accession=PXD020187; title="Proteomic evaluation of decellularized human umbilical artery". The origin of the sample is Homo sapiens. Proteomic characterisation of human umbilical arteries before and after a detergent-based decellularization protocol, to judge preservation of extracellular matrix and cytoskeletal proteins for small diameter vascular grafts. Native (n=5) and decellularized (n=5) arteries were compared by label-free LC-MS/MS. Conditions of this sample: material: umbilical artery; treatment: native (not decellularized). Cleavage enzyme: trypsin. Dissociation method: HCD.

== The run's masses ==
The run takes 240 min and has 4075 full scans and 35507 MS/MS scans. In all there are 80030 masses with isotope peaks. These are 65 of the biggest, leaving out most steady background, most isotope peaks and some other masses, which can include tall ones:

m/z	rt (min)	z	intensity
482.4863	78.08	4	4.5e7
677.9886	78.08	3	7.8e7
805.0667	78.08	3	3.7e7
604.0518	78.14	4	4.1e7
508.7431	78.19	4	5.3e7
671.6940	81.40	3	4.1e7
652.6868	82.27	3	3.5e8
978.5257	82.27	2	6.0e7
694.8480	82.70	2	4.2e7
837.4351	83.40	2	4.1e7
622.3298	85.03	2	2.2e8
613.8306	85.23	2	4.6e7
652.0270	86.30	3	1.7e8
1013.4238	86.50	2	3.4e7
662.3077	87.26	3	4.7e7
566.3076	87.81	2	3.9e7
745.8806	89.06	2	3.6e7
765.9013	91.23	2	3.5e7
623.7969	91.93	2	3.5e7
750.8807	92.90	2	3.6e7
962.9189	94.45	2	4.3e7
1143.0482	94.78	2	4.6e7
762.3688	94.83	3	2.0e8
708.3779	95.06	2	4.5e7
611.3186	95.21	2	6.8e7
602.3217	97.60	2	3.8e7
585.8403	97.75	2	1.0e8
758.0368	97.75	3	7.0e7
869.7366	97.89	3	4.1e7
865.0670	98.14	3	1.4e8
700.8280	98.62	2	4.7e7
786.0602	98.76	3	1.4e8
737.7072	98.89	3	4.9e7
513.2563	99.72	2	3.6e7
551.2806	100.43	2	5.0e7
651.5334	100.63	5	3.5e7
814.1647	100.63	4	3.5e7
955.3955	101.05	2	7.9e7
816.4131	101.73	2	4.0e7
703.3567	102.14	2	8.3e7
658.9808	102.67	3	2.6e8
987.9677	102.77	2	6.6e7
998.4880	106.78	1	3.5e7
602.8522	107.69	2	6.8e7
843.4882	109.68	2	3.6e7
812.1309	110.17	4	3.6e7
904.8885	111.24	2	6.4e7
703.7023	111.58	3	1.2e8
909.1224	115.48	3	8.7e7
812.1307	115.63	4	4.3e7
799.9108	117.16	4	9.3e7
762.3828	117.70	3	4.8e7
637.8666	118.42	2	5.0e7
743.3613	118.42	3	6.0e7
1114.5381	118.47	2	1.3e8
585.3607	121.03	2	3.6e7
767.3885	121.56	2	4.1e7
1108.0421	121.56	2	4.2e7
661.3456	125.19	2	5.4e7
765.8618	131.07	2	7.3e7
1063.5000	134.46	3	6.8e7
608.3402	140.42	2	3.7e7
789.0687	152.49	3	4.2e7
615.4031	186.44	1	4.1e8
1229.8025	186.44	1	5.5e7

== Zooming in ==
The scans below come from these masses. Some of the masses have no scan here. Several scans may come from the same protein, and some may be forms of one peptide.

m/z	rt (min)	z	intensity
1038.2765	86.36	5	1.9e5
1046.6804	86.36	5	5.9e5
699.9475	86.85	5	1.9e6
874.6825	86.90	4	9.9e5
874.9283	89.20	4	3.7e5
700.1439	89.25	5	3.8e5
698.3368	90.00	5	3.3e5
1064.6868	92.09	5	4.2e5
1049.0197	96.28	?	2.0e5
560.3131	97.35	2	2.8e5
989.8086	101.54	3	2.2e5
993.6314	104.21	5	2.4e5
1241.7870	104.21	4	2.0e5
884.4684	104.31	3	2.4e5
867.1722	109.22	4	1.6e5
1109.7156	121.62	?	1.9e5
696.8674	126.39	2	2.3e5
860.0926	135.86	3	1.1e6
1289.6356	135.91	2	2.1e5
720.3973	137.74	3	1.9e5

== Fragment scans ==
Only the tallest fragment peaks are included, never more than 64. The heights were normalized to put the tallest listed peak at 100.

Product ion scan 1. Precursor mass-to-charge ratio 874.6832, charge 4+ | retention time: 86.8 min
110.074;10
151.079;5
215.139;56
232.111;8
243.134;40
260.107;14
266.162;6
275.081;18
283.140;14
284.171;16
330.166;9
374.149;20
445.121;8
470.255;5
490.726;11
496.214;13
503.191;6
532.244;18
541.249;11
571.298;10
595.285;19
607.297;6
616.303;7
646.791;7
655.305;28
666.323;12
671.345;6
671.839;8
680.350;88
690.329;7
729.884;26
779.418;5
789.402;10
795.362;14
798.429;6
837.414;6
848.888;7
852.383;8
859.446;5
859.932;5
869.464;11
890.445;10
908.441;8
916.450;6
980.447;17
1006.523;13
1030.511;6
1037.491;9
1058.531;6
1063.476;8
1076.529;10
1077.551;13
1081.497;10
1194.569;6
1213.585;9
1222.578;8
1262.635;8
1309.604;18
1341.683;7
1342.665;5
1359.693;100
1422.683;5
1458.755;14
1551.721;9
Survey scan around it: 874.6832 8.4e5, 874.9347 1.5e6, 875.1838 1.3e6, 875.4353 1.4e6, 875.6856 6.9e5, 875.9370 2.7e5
Proposed sequence: IEPSSSHVAEGQTLDLNC[Carbamidomethyl]VVPGQAHAQVTWHK
Assignment confidence: 0.99
Protein: Basement membrane-specific heparan sulfate proteoglycan core protein (HSPG2, P98160)
Ions assigned:
mz,ion
110.074,H immonium
215.139,a2
232.111,C[Carbamidomethyl]V-CO internal
243.134,b2
260.107,C[Carbamidomethyl]V internal
266.162,y2-H2O
275.081,NC[Carbamidomethyl] internal
283.140,PGQ internal
284.171,y2
330.166,TLD internal
374.149,NC[Carbamidomethyl]V internal
470.255,y3
496.214,PSSSH internal
503.191,DLNC[Carbamidomethyl] internal
571.298,y4
595.285,PSSSHV internal
671.345,y12-H2O²⁺
671.839,y12-NH3²⁺
680.350,y12²⁺
729.884,y13²⁺
779.418,y14²⁺
798.429,y6
837.414,b8
859.446,y15²⁺
869.464,y7
890.445,b9-H2O
908.441,b9
916.450,y16²⁺
1006.523,y8
1030.511,y18²⁺
1037.491,b10
1077.551,y9
1194.569,a12
1222.578,b12
1262.635,y11
1341.683,y12-H2O
1342.665,y12-NH3
1359.693,y12
1458.755,y13
1551.721,b15

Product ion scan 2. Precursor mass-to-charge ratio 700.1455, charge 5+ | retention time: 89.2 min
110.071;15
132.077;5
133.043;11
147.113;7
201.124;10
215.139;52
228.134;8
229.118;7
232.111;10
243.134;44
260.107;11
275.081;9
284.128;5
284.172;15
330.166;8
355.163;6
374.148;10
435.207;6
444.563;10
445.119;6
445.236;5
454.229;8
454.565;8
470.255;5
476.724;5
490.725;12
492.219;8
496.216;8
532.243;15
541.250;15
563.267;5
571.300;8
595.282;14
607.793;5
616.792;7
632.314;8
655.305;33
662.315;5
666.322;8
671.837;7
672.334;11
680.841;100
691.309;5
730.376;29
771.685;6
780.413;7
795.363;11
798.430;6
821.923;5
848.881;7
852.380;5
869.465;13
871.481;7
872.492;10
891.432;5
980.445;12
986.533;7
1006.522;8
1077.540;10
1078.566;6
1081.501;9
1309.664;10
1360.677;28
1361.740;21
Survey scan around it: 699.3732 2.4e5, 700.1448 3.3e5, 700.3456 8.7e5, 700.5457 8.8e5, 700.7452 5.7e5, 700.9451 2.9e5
Relative to scan 1, the neutral mass is about 0.99 Da heavier. Shared peaks include scan 1's b2, y2, y3, y4, y6, y7 and y8. Shifted by that mass, divided by the ion's charge: scan 1's y12 to 1360.677, y12²⁺ to 680.841, y13²⁺ to 730.376.
Proposed sequence: IEPSSSHVAEGQTLDLNC[Carbamidomethyl]VVPGQ[Deamidated]AHAQVTWHK
Assignment confidence: 0.85
Other possibilities: anything else (prob. 0.15)
Protein: Basement membrane-specific heparan sulfate proteoglycan core protein (HSPG2, P98160)
Ions assigned:
mz,ion
110.071,H immonium
133.043,C(cam) immonium
147.113,y1
201.124,VT internal
215.139,a2
228.134,LN internal
229.118,LD internal
232.111,C[Carbamidomethyl]V-CO internal
243.134,b2
260.107,C[Carbamidomethyl]V internal
275.081,NC[Carbamidomethyl] internal
284.172,y2
330.166,TLD internal
355.163,PGQ[Deamidated]A internal
374.148,NC[Carbamidomethyl]V internal
454.229,y12³⁺
454.565,y12³⁺ isotope
470.255,y3
492.219,PGQ[Deamidated]AH internal
496.216,PSSSH internal
571.300,y4
595.282,PSSSHV internal
632.314,y11²⁺
662.315,b13²⁺
671.837,y12-H2O²⁺
672.334,y12-NH3²⁺
680.841,y12²⁺
730.376,y13²⁺
780.413,y6-H2O
798.430,y6
869.465,y7
1006.522,y8
1360.677,y12

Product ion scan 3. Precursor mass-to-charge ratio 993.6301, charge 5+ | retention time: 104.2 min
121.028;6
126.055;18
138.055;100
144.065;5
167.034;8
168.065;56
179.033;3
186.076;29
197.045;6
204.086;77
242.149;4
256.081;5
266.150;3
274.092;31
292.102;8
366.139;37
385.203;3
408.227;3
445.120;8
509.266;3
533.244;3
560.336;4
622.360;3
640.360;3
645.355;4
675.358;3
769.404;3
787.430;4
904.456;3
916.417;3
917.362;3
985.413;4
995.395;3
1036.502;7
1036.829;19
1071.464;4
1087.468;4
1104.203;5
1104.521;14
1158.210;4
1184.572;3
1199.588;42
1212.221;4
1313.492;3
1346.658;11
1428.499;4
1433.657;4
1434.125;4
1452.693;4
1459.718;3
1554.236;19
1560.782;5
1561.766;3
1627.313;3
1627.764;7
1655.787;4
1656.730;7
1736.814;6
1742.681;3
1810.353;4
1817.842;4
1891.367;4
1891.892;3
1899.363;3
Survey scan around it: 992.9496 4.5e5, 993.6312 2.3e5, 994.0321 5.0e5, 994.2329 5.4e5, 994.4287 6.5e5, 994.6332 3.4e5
Proposed sequence: IQGEEIVFHDLNLTAHGISHC[Carbamidomethyl]PTC[Carbamidomethyl]R carrying about 2060 Da of N-glycan of unsettled composition
Assignment confidence: 0.90
Protein: Basement membrane-specific heparan sulfate proteoglycan core protein (HSPG2, P98160)
Ions assigned:
mz,ion
138.055,ox HexNAc fragment
144.065,ox HexNAc fragment
168.065,ox HexNAc-2H2O
186.076,ox HexNAc-H2O
204.086,ox HexNAc
242.149,b2
274.092,ox NeuAc-H2O
292.102,ox NeuAc
366.139,ox HexHexNAc
533.244,y4
769.404,b7
917.362,y7
1036.502,b9-NH3
1087.468,y9
1212.221,Y4³⁺
1452.693,Y0²⁺
1554.236,Y1²⁺
1736.814,y15

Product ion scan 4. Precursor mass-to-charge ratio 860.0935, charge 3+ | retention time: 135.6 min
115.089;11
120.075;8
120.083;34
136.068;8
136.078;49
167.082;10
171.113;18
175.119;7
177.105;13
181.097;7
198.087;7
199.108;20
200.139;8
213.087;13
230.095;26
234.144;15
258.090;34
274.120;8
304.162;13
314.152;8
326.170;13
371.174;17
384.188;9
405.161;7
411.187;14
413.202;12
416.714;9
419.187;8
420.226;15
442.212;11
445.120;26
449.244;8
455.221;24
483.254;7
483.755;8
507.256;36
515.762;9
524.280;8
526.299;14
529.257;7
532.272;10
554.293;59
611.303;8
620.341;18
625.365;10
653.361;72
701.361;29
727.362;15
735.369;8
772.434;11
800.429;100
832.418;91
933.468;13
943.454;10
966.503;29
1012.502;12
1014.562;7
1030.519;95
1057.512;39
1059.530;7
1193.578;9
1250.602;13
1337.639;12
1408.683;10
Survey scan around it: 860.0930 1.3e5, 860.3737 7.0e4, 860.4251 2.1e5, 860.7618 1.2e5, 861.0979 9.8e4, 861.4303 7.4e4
Proposed sequence: VPAGSAAVFPC[Carbamidomethyl]IASGYPTPDISWSK
Assignment confidence: 0.98
Protein: Basement membrane-specific heparan sulfate proteoglycan core protein (HSPG2, P98160)
Ions assigned:
mz,ion
171.113,AV internal
181.097,PT-H2O internal
199.108,PT internal
213.087,PD internal
230.095,PC[Carbamidomethyl]-CO internal
234.144,y2
258.090,PC[Carbamidomethyl] internal
274.120,C[Carbamidomethyl]I internal
326.170,PDI internal
371.174,PC[Carbamidomethyl]I internal
384.188,PAGSA internal
405.161,FPC[Carbamidomethyl] internal
411.187,PTPD internal
413.202,PDIS internal
416.714,y7²⁺
420.226,y3
442.212,PC[Carbamidomethyl]IA internal
455.221,PAGSAA internal
483.254,b6
507.256,y4
515.762,y9²⁺
526.299,a7
554.293,b7
611.303,PTPDIS internal
620.341,y5
625.365,a8
653.361,b8
735.369,y6
772.434,a9
800.429,b9
832.418,y7
933.468,y8
1012.502,y9-H2O
1030.519,y9
1057.512,b11
1193.578,y10
1250.602,y11
1337.639,y12
1408.683,y13

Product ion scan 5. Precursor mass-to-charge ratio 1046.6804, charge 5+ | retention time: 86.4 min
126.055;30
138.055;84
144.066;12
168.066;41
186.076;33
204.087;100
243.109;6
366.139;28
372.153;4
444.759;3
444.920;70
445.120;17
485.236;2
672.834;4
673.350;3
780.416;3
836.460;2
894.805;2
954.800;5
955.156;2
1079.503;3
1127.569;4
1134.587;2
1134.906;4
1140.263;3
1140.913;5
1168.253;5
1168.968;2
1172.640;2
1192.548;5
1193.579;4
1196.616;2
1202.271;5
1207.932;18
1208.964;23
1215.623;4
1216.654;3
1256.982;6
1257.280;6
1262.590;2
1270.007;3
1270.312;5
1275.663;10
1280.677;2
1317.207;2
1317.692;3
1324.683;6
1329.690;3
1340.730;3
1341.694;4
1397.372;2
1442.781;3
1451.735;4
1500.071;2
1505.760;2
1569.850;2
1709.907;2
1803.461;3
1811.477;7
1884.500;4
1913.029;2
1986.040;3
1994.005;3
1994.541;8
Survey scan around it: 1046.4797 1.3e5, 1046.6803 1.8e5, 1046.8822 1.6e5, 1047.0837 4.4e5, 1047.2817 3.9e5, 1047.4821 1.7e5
Proposed sequence: NQELEDNVHISPNGSIITIVGTRPSNHGTYR plus an N-glycan near 1810 Da; its composition is open, taking the precursor as the M+1 isotope peak
Assignment confidence: 0.90
Protein: Basement membrane-specific heparan sulfate proteoglycan core protein (HSPG2, P98160)
Ions assigned:
mz,ion
138.055,ox HexNAc fragment
144.066,ox HexNAc fragment
168.066,ox HexNAc-2H2O
186.076,ox HexNAc-H2O
204.087,ox HexNAc
243.109,b2
366.139,ox HexHexNAc
372.153,b3
485.236,b4
672.834,y12²⁺
836.460,y15²⁺
1140.263,Y0³⁺
1192.548,b10
1207.932,Y1³⁺

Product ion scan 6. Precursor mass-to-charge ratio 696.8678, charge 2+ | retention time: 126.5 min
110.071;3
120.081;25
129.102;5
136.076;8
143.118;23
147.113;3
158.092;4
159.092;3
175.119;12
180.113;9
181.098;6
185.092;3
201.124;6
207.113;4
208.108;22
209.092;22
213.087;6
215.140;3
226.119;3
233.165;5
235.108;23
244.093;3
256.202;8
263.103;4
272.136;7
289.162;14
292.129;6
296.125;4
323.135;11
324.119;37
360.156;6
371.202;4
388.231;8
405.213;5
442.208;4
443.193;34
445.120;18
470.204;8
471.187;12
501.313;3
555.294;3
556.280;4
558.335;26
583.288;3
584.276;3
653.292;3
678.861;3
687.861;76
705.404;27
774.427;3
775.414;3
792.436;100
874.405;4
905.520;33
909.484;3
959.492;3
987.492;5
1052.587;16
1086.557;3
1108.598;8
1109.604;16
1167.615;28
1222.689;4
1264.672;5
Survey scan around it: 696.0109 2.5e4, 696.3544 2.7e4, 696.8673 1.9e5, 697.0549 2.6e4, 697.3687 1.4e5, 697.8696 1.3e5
Proposed sequence: QPDFISFGLVGGR
Assignment confidence: 0.99
Protein: Basement membrane-specific heparan sulfate proteoglycan core protein (HSPG2, P98160)
Ions assigned:
mz,ion
120.081,F immonium
158.092,y1-NH3
175.119,y1
185.092,PD-CO internal
201.124,IS internal
207.113,SF-CO internal
208.108,b2-H2O
209.092,b2-NH3
213.087,PD internal
226.119,b2
235.108,SF internal
263.103,DF internal
272.136,y3-NH3
289.162,y3
292.129,SFG internal
323.135,b3-H2O
324.119,b3-NH3
360.156,PDF internal
371.202,y4-NH3
388.231,y4
405.213,ISFG internal
470.204,b4-H2O
471.187,b4-NH3
501.313,y5
558.335,y6
583.288,b5-H2O
584.276,b5-NH3
687.861,precursor-H2O²⁺
705.404,y7
774.427,y8-H2O
775.414,y8-NH3
792.436,y8
874.405,b8-H2O
905.520,y9
987.492,b9-H2O
1052.587,y10
1086.557,b10-H2O
1167.615,y11
1264.672,y12

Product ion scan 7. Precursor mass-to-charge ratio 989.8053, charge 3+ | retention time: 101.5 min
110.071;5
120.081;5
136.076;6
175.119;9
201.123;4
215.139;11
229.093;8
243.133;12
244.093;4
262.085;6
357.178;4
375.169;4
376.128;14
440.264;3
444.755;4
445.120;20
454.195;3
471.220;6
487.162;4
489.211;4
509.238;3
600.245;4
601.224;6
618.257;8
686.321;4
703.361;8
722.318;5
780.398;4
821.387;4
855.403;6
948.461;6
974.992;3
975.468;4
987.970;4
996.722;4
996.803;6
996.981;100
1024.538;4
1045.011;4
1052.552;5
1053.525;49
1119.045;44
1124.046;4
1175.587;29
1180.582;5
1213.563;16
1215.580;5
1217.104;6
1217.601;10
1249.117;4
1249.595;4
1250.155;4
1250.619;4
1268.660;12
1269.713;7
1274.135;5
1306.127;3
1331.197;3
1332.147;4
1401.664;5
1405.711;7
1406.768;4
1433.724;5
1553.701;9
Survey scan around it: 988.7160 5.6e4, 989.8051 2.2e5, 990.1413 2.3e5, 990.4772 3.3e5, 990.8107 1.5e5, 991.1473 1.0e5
Proposed sequence: LENNM[Oxidation]LMLPSVRPQDAGTYVC[Carbamidomethyl]TATNR
Assignment confidence: 0.99
Protein: Basement membrane-specific heparan sulfate proteoglycan core protein (HSPG2, P98160)
Ions assigned:
mz,ion
136.076,Y immonium
175.119,y1
215.139,a2
229.093,NN internal
243.133,b2
244.093,EN internal
262.085,NM[Oxidation] internal
357.178,b3
375.169,NM[Oxidation]L internal
376.128,NNM[Oxidation] internal
440.264,PSVR internal
454.195,b4-NH3
471.220,b4
489.211,NNM[Oxidation]L internal
600.245,b5-H2O
601.224,b5-NH3
618.257,b5
722.318,y6
821.387,y7
855.403,y15²⁺
948.461,y17²⁺
975.468,b8
987.970,y18-H2O²⁺
996.981,y18²⁺
1045.011,y19-NH3²⁺
1053.525,y19²⁺
1119.045,y20²⁺
1175.587,y21²⁺
1213.563,y11
1217.104,y22-CH4SO²⁺
1217.601,y22-CH4SO²⁺ isotope
1249.117,y22²⁺
1274.135,y23-CH4SO²⁺
1306.127,y23²⁺
1553.701,y14

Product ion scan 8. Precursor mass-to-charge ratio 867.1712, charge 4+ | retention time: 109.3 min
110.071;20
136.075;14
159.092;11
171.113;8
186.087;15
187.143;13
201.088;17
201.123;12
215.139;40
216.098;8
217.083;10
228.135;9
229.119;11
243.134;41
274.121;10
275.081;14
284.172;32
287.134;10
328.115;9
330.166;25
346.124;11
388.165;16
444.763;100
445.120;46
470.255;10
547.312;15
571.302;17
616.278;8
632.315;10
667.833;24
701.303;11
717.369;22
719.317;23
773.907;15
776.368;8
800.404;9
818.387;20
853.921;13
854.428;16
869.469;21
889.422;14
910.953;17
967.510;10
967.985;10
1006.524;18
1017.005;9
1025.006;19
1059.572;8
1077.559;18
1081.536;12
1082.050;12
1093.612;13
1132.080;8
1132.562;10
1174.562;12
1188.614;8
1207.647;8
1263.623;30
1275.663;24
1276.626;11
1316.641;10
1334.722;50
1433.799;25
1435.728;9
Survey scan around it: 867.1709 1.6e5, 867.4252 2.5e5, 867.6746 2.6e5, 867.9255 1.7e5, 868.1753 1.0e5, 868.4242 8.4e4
Proposed sequence: IESSSSQVAEGQTLDLNC[Carbamidomethyl]LVAGQ[Deamidated]AHAQVTWHK
Assignment confidence: 0.95
Protein: Basement membrane-specific heparan sulfate proteoglycan core protein (HSPG2, P98160)
Ions assigned:
mz,ion
110.071,H immonium
159.092,W immonium
171.113,VA internal
186.087,GQ internal
201.088,AE internal
201.123,VT internal
215.139,a2
216.098,SQ internal
217.083,ES internal
228.135,QV internal
229.119,LD internal
243.134,b2
274.121,C[Carbamidomethyl]L internal
275.081,NC[Carbamidomethyl] internal
284.172,y2
287.134,GQT internal
330.166,b3
388.165,LNC[Carbamidomethyl] internal
470.255,y3
571.302,y4
632.315,y11²⁺
667.833,y12²⁺
701.303,b7-H2O
717.369,y13²⁺
719.317,b7
773.907,y14²⁺
818.387,b8
853.921,y15²⁺
854.428,y15²⁺ isotope
869.469,y7
889.422,b9
910.953,y16²⁺
1006.524,y8
1025.006,y18²⁺
1077.559,y9
1081.536,y19²⁺
1132.080,y20²⁺
1188.614,y10-H2O
1263.623,y11
1316.641,y12-H2O

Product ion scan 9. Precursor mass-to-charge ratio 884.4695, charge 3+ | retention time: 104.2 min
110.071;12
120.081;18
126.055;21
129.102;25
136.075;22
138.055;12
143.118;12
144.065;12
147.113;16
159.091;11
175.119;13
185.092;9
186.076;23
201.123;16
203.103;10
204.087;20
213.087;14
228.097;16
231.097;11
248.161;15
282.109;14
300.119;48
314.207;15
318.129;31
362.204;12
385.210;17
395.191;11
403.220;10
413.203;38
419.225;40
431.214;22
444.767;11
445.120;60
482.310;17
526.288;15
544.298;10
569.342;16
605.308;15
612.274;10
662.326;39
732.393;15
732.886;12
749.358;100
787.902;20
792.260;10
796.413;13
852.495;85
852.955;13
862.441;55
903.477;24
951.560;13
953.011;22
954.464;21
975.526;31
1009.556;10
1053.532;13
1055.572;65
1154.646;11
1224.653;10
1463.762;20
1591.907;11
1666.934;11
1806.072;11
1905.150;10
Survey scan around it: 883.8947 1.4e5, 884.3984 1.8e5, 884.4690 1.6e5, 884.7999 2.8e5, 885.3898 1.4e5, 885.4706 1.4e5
Proposed sequence: ETSLIVTIQGSGSSHVPSVSPPIR, carrying O-linked sugar of composition HexNAc1 (+203.079 Da) at an undetermined site
Assignment confidence: 0.90
Protein: Basement membrane-specific heparan sulfate proteoglycan core protein (HSPG2, P98160)
Ions assigned:
mz,ion
110.071,H immonium
138.055,ox HexNAc fragment
144.065,ox HexNAc fragment
175.119,y1
185.092,PS internal
186.076,ox HexNAc-H2O
201.123,SL internal
203.103,a2
204.087,ox HexNAc
213.087,b2-H2O
231.097,b2
300.119,b3-H2O
314.207,SLI internal
318.129,b3
403.220,a4
413.203,b4-H2O
431.214,b4
482.310,y4
526.288,b5-H2O
544.298,b5
569.342,y5
787.902,y16-NH3²⁺
796.413,y16²⁺
852.495,y8
852.955,y17²⁺
903.477,y18²⁺
951.560,y9
953.011,y19²⁺
1009.556,y20²⁺
1224.653,Y0²⁺
1463.762,y15

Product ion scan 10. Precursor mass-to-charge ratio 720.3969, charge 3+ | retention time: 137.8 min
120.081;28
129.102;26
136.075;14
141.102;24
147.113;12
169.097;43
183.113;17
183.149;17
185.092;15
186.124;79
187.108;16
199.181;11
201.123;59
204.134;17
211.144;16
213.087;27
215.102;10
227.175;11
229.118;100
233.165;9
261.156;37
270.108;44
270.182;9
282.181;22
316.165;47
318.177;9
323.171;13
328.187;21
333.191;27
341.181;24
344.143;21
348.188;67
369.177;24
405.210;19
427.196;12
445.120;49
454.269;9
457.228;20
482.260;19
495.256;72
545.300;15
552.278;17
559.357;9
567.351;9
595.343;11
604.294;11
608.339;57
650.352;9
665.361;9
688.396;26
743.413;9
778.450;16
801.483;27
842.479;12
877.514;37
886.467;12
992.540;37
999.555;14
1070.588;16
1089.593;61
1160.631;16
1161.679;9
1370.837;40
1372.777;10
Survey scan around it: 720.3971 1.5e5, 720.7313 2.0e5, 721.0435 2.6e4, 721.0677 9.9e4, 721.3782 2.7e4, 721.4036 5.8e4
Proposed sequence: LDVEFK[Carbamidomethyl]PLAPDGVLLFSGGK
Assignment confidence: 0.70
Other possibilities: anything else (prob. 0.30)
Protein: Basement membrane-specific heparan sulfate proteoglycan core protein (HSPG2, P98160), if the peptide is right
Ions assigned:
mz,ion
120.081,F immonium
129.102,y1-H2O
141.102,AP-CO internal
147.113,y1
169.097,AP internal
183.149,PL-CO internal
185.092,PD-CO internal
186.124,y2-H2O
187.108,y2-NH3
199.181,LL-CO internal
201.123,a2
204.134,y2
211.144,PL internal
213.087,PD internal
215.102,DV internal
227.175,LL internal
229.118,b2
261.156,y3
270.108,PDG internal
270.182,GVL internal
282.181,PLA internal
328.187,b3
333.191,FK[Carbamidomethyl] internal
344.143,DVE internal
348.188,y4
369.177,PDGV internal
405.210,LFSG internal
457.228,b4
482.260,PDGVL internal
495.256,y5
545.300,y11²⁺
595.343,PDGVLL internal
604.294,b5
608.339,y6
778.450,y15²⁺
877.514,y9
886.467,b7
992.540,y10
999.555,b8
1070.588,b9
1089.593,y11
1160.631,y12

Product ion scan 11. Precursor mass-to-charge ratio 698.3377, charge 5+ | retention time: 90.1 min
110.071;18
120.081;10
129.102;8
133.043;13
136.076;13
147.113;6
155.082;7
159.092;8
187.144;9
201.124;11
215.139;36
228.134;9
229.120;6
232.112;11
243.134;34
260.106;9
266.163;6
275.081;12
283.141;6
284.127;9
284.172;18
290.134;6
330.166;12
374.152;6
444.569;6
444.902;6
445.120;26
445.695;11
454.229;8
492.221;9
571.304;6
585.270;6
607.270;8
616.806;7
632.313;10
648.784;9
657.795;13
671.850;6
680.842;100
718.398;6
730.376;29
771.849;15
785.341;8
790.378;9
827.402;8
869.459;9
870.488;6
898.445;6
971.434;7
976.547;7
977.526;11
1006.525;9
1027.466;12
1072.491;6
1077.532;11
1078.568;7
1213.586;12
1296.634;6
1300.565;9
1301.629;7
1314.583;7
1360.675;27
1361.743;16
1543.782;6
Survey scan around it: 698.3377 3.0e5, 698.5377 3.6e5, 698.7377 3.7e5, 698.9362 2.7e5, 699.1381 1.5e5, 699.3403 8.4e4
Proposed sequence: IESSSSHVAEGETLDLNC[Carbamidomethyl]VVPGQ[Deamidated]AHAQVTWHK
Assignment confidence: 0.85
Other possibilities: anything else (prob. 0.15)
Protein: Basement membrane-specific heparan sulfate proteoglycan core protein (HSPG2, P98160)
Ions assigned:
mz,ion
110.071,H immonium
129.102,y1-H2O
133.043,C(cam) immonium
147.113,y1
155.082,PG internal
159.092,W immonium
201.124,VT internal
215.139,a2
228.134,LN internal
229.120,LD internal
232.112,C[Carbamidomethyl]V-CO internal
243.134,b2
260.106,C[Carbamidomethyl]V internal
266.163,y2-H2O
275.081,NC[Carbamidomethyl] internal
284.127,PGQ[Deamidated] internal
284.172,y2
330.166,b3
374.152,NC[Carbamidomethyl]V internal
454.229,y12³⁺
492.221,PGQ[Deamidated]AH internal
571.304,y4
607.270,b12²⁺
632.313,y11²⁺
648.784,b13-H2O²⁺
657.795,b13²⁺
680.842,y12²⁺
730.376,y13²⁺
771.849,b15²⁺
869.459,y7
1006.525,y8
1027.466,b10
1314.583,b13
1360.675,y12

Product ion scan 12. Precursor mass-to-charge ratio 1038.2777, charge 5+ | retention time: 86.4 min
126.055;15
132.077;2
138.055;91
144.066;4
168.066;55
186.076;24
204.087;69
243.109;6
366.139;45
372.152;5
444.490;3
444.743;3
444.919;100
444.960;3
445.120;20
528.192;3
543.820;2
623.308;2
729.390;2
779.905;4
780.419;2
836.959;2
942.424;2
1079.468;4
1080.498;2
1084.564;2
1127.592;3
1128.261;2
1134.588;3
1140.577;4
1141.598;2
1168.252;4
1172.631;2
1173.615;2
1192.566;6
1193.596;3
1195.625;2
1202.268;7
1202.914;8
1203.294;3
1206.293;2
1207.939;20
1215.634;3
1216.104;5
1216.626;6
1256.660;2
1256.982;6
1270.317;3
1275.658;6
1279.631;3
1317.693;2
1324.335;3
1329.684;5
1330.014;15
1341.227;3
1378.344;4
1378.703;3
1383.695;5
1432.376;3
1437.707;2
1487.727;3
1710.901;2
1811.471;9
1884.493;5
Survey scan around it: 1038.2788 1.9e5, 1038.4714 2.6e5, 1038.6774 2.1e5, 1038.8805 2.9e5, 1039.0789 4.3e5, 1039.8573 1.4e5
Proposed sequence: NQELEDNVHISPNGSIITIVGTRPSNHGTYR carrying about 1769 Da of N-glycan of unsettled composition
Assignment confidence: 0.90
Protein: Basement membrane-specific heparan sulfate proteoglycan core protein (HSPG2, P98160)
Ions assigned:
mz,ion
138.055,ox HexNAc fragment
144.066,ox HexNAc fragment
168.066,ox HexNAc-2H2O
186.076,ox HexNAc-H2O
204.087,ox HexNAc
243.109,b2
366.139,ox HexHexNAc
372.152,b3
528.192,ox Hex2HexNAc
623.308,y11²⁺
729.390,y13²⁺
779.905,y14²⁺
942.424,b8
1079.468,b9
1192.566,b10
1207.939,Y1³⁺
1324.335,Y2+Fuc³⁺
1437.707,Y5³⁺

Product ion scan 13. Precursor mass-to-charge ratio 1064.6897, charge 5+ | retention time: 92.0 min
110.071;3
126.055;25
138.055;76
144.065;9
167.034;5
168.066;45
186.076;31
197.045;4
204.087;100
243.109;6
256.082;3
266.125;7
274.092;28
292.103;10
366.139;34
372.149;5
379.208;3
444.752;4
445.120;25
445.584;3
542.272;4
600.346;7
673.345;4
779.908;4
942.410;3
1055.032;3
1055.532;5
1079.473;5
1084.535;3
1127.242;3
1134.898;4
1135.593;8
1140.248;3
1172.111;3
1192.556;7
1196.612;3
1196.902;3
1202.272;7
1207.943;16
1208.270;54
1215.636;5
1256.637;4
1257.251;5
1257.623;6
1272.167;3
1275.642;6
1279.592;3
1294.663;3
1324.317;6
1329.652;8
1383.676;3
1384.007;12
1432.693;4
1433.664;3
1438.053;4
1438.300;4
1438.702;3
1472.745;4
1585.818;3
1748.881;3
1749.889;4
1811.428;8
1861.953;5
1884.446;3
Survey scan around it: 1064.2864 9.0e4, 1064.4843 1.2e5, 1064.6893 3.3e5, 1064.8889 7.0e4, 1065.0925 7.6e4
Proposed sequence: NQELEDNVHISPNGSIITIVGTRPSNHGTYR with an N-glycan of about 1899 Da, composition not settled, taking the precursor as the M+2 isotope peak
Assignment confidence: 0.90
Protein: Basement membrane-specific heparan sulfate proteoglycan core protein (HSPG2, P98160)
Ions assigned:
mz,ion
110.071,H immonium
138.055,ox HexNAc fragment
144.065,ox HexNAc fragment
168.066,ox HexNAc-2H2O
186.076,ox HexNAc-H2O
204.087,ox HexNAc
243.109,b2
366.139,ox HexHexNAc
372.149,b3
779.908,y14²⁺
942.410,b8
1079.473,b9
1140.248,Y0³⁺
1192.556,b10
1207.943,Y1³⁺
1208.270,Y1³⁺ isotope
1256.637,Y1+Fuc³⁺
1275.642,Y2³⁺
1279.592,b11
1324.317,Y2+Fuc³⁺
1329.652,Y3³⁺
1383.676,Y4³⁺
1384.007,Y4³⁺ isotope
1884.446,Y1+Fuc²⁺

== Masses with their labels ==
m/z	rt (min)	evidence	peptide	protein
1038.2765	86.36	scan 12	NQELEDNVHISPNGSIITIVGTRPSNHGTYR plus an N-glycan near 1769 Da; its composition is open	HSPG2
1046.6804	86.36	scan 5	NQELEDNVHISPNGSIITIVGTRPSNHGTYR with an N-glycan of about 1810 Da, composition not settled, taking the precursor as the M+1 isotope peak	HSPG2
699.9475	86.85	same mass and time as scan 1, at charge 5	IEPSSSHVAEGQTLDLNC[Carbamidomethyl]VVPGQAHAQVTWHK	HSPG2
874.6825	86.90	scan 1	IEPSSSHVAEGQTLDLNC[Carbamidomethyl]VVPGQAHAQVTWHK	HSPG2
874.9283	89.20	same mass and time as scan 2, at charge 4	IEPSSSHVAEGQTLDLNC[Carbamidomethyl]VVPGQ[Deamidated]AHAQVTWHK	HSPG2
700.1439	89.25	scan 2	IEPSSSHVAEGQTLDLNC[Carbamidomethyl]VVPGQ[Deamidated]AHAQVTWHK	HSPG2
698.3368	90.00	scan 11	IESSSSHVAEGETLDLNC[Carbamidomethyl]VVPGQ[Deamidated]AHAQVTWHK	HSPG2
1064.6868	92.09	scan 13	NQELEDNVHISPNGSIITIVGTRPSNHGTYR, glycosylated (about 1899 Da of glycan, composition uncertain), taking the precursor as the M+2 isotope peak	HSPG2
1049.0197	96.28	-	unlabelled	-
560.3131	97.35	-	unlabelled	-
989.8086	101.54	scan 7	LENNM[Oxidation]LMLPSVRPQDAGTYVC[Carbamidomethyl]TATNR	HSPG2
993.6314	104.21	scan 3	IQGEEIVFHDLNLTAHGISHC[Carbamidomethyl]PTC[Carbamidomethyl]R carrying about 2060 Da of N-glycan of unsettled composition	HSPG2
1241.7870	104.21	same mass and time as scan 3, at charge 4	IQGEEIVFHDLNLTAHGISHC[Carbamidomethyl]PTC[Carbamidomethyl]R, glycosylated (about 2060 Da of glycan, composition uncertain)	HSPG2
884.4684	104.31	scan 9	ETSLIVTIQGSGSSHVPSVSPPIR + O-linked sugar of composition HexNAc1 (+203.079 Da) (site open)	HSPG2
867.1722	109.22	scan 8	IESSSSQVAEGQTLDLNC[Carbamidomethyl]LVAGQ[Deamidated]AHAQVTWHK	HSPG2
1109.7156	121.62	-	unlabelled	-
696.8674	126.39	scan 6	QPDFISFGLVGGR	HSPG2
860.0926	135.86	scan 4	VPAGSAAVFPC[Carbamidomethyl]IASGYPTPDISWSK	HSPG2
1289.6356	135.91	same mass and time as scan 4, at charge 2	VPAGSAAVFPC[Carbamidomethyl]IASGYPTPDISWSK	HSPG2
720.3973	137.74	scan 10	LDVEFK[Carbamidomethyl]PLAPDGVLLFSGGK (uncertain)	HSPG2, if the peptide is right

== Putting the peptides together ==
- Scans 1, 2, 3, 4, 5, 6, 7, 8, 9, 11, 12 and 13: 9 peptides of Basement membrane-specific heparan sulfate proteoglycan core protein (HSPG2, P98160). These scans cover residues 2156-2187, 2441-2472, 2610-2633, 2731-2762, 3060-3090, 3586-3610, 3621-3646, 3720-3732 and 3825-3849 of its 4391 residues. Scan 10 may belong here too.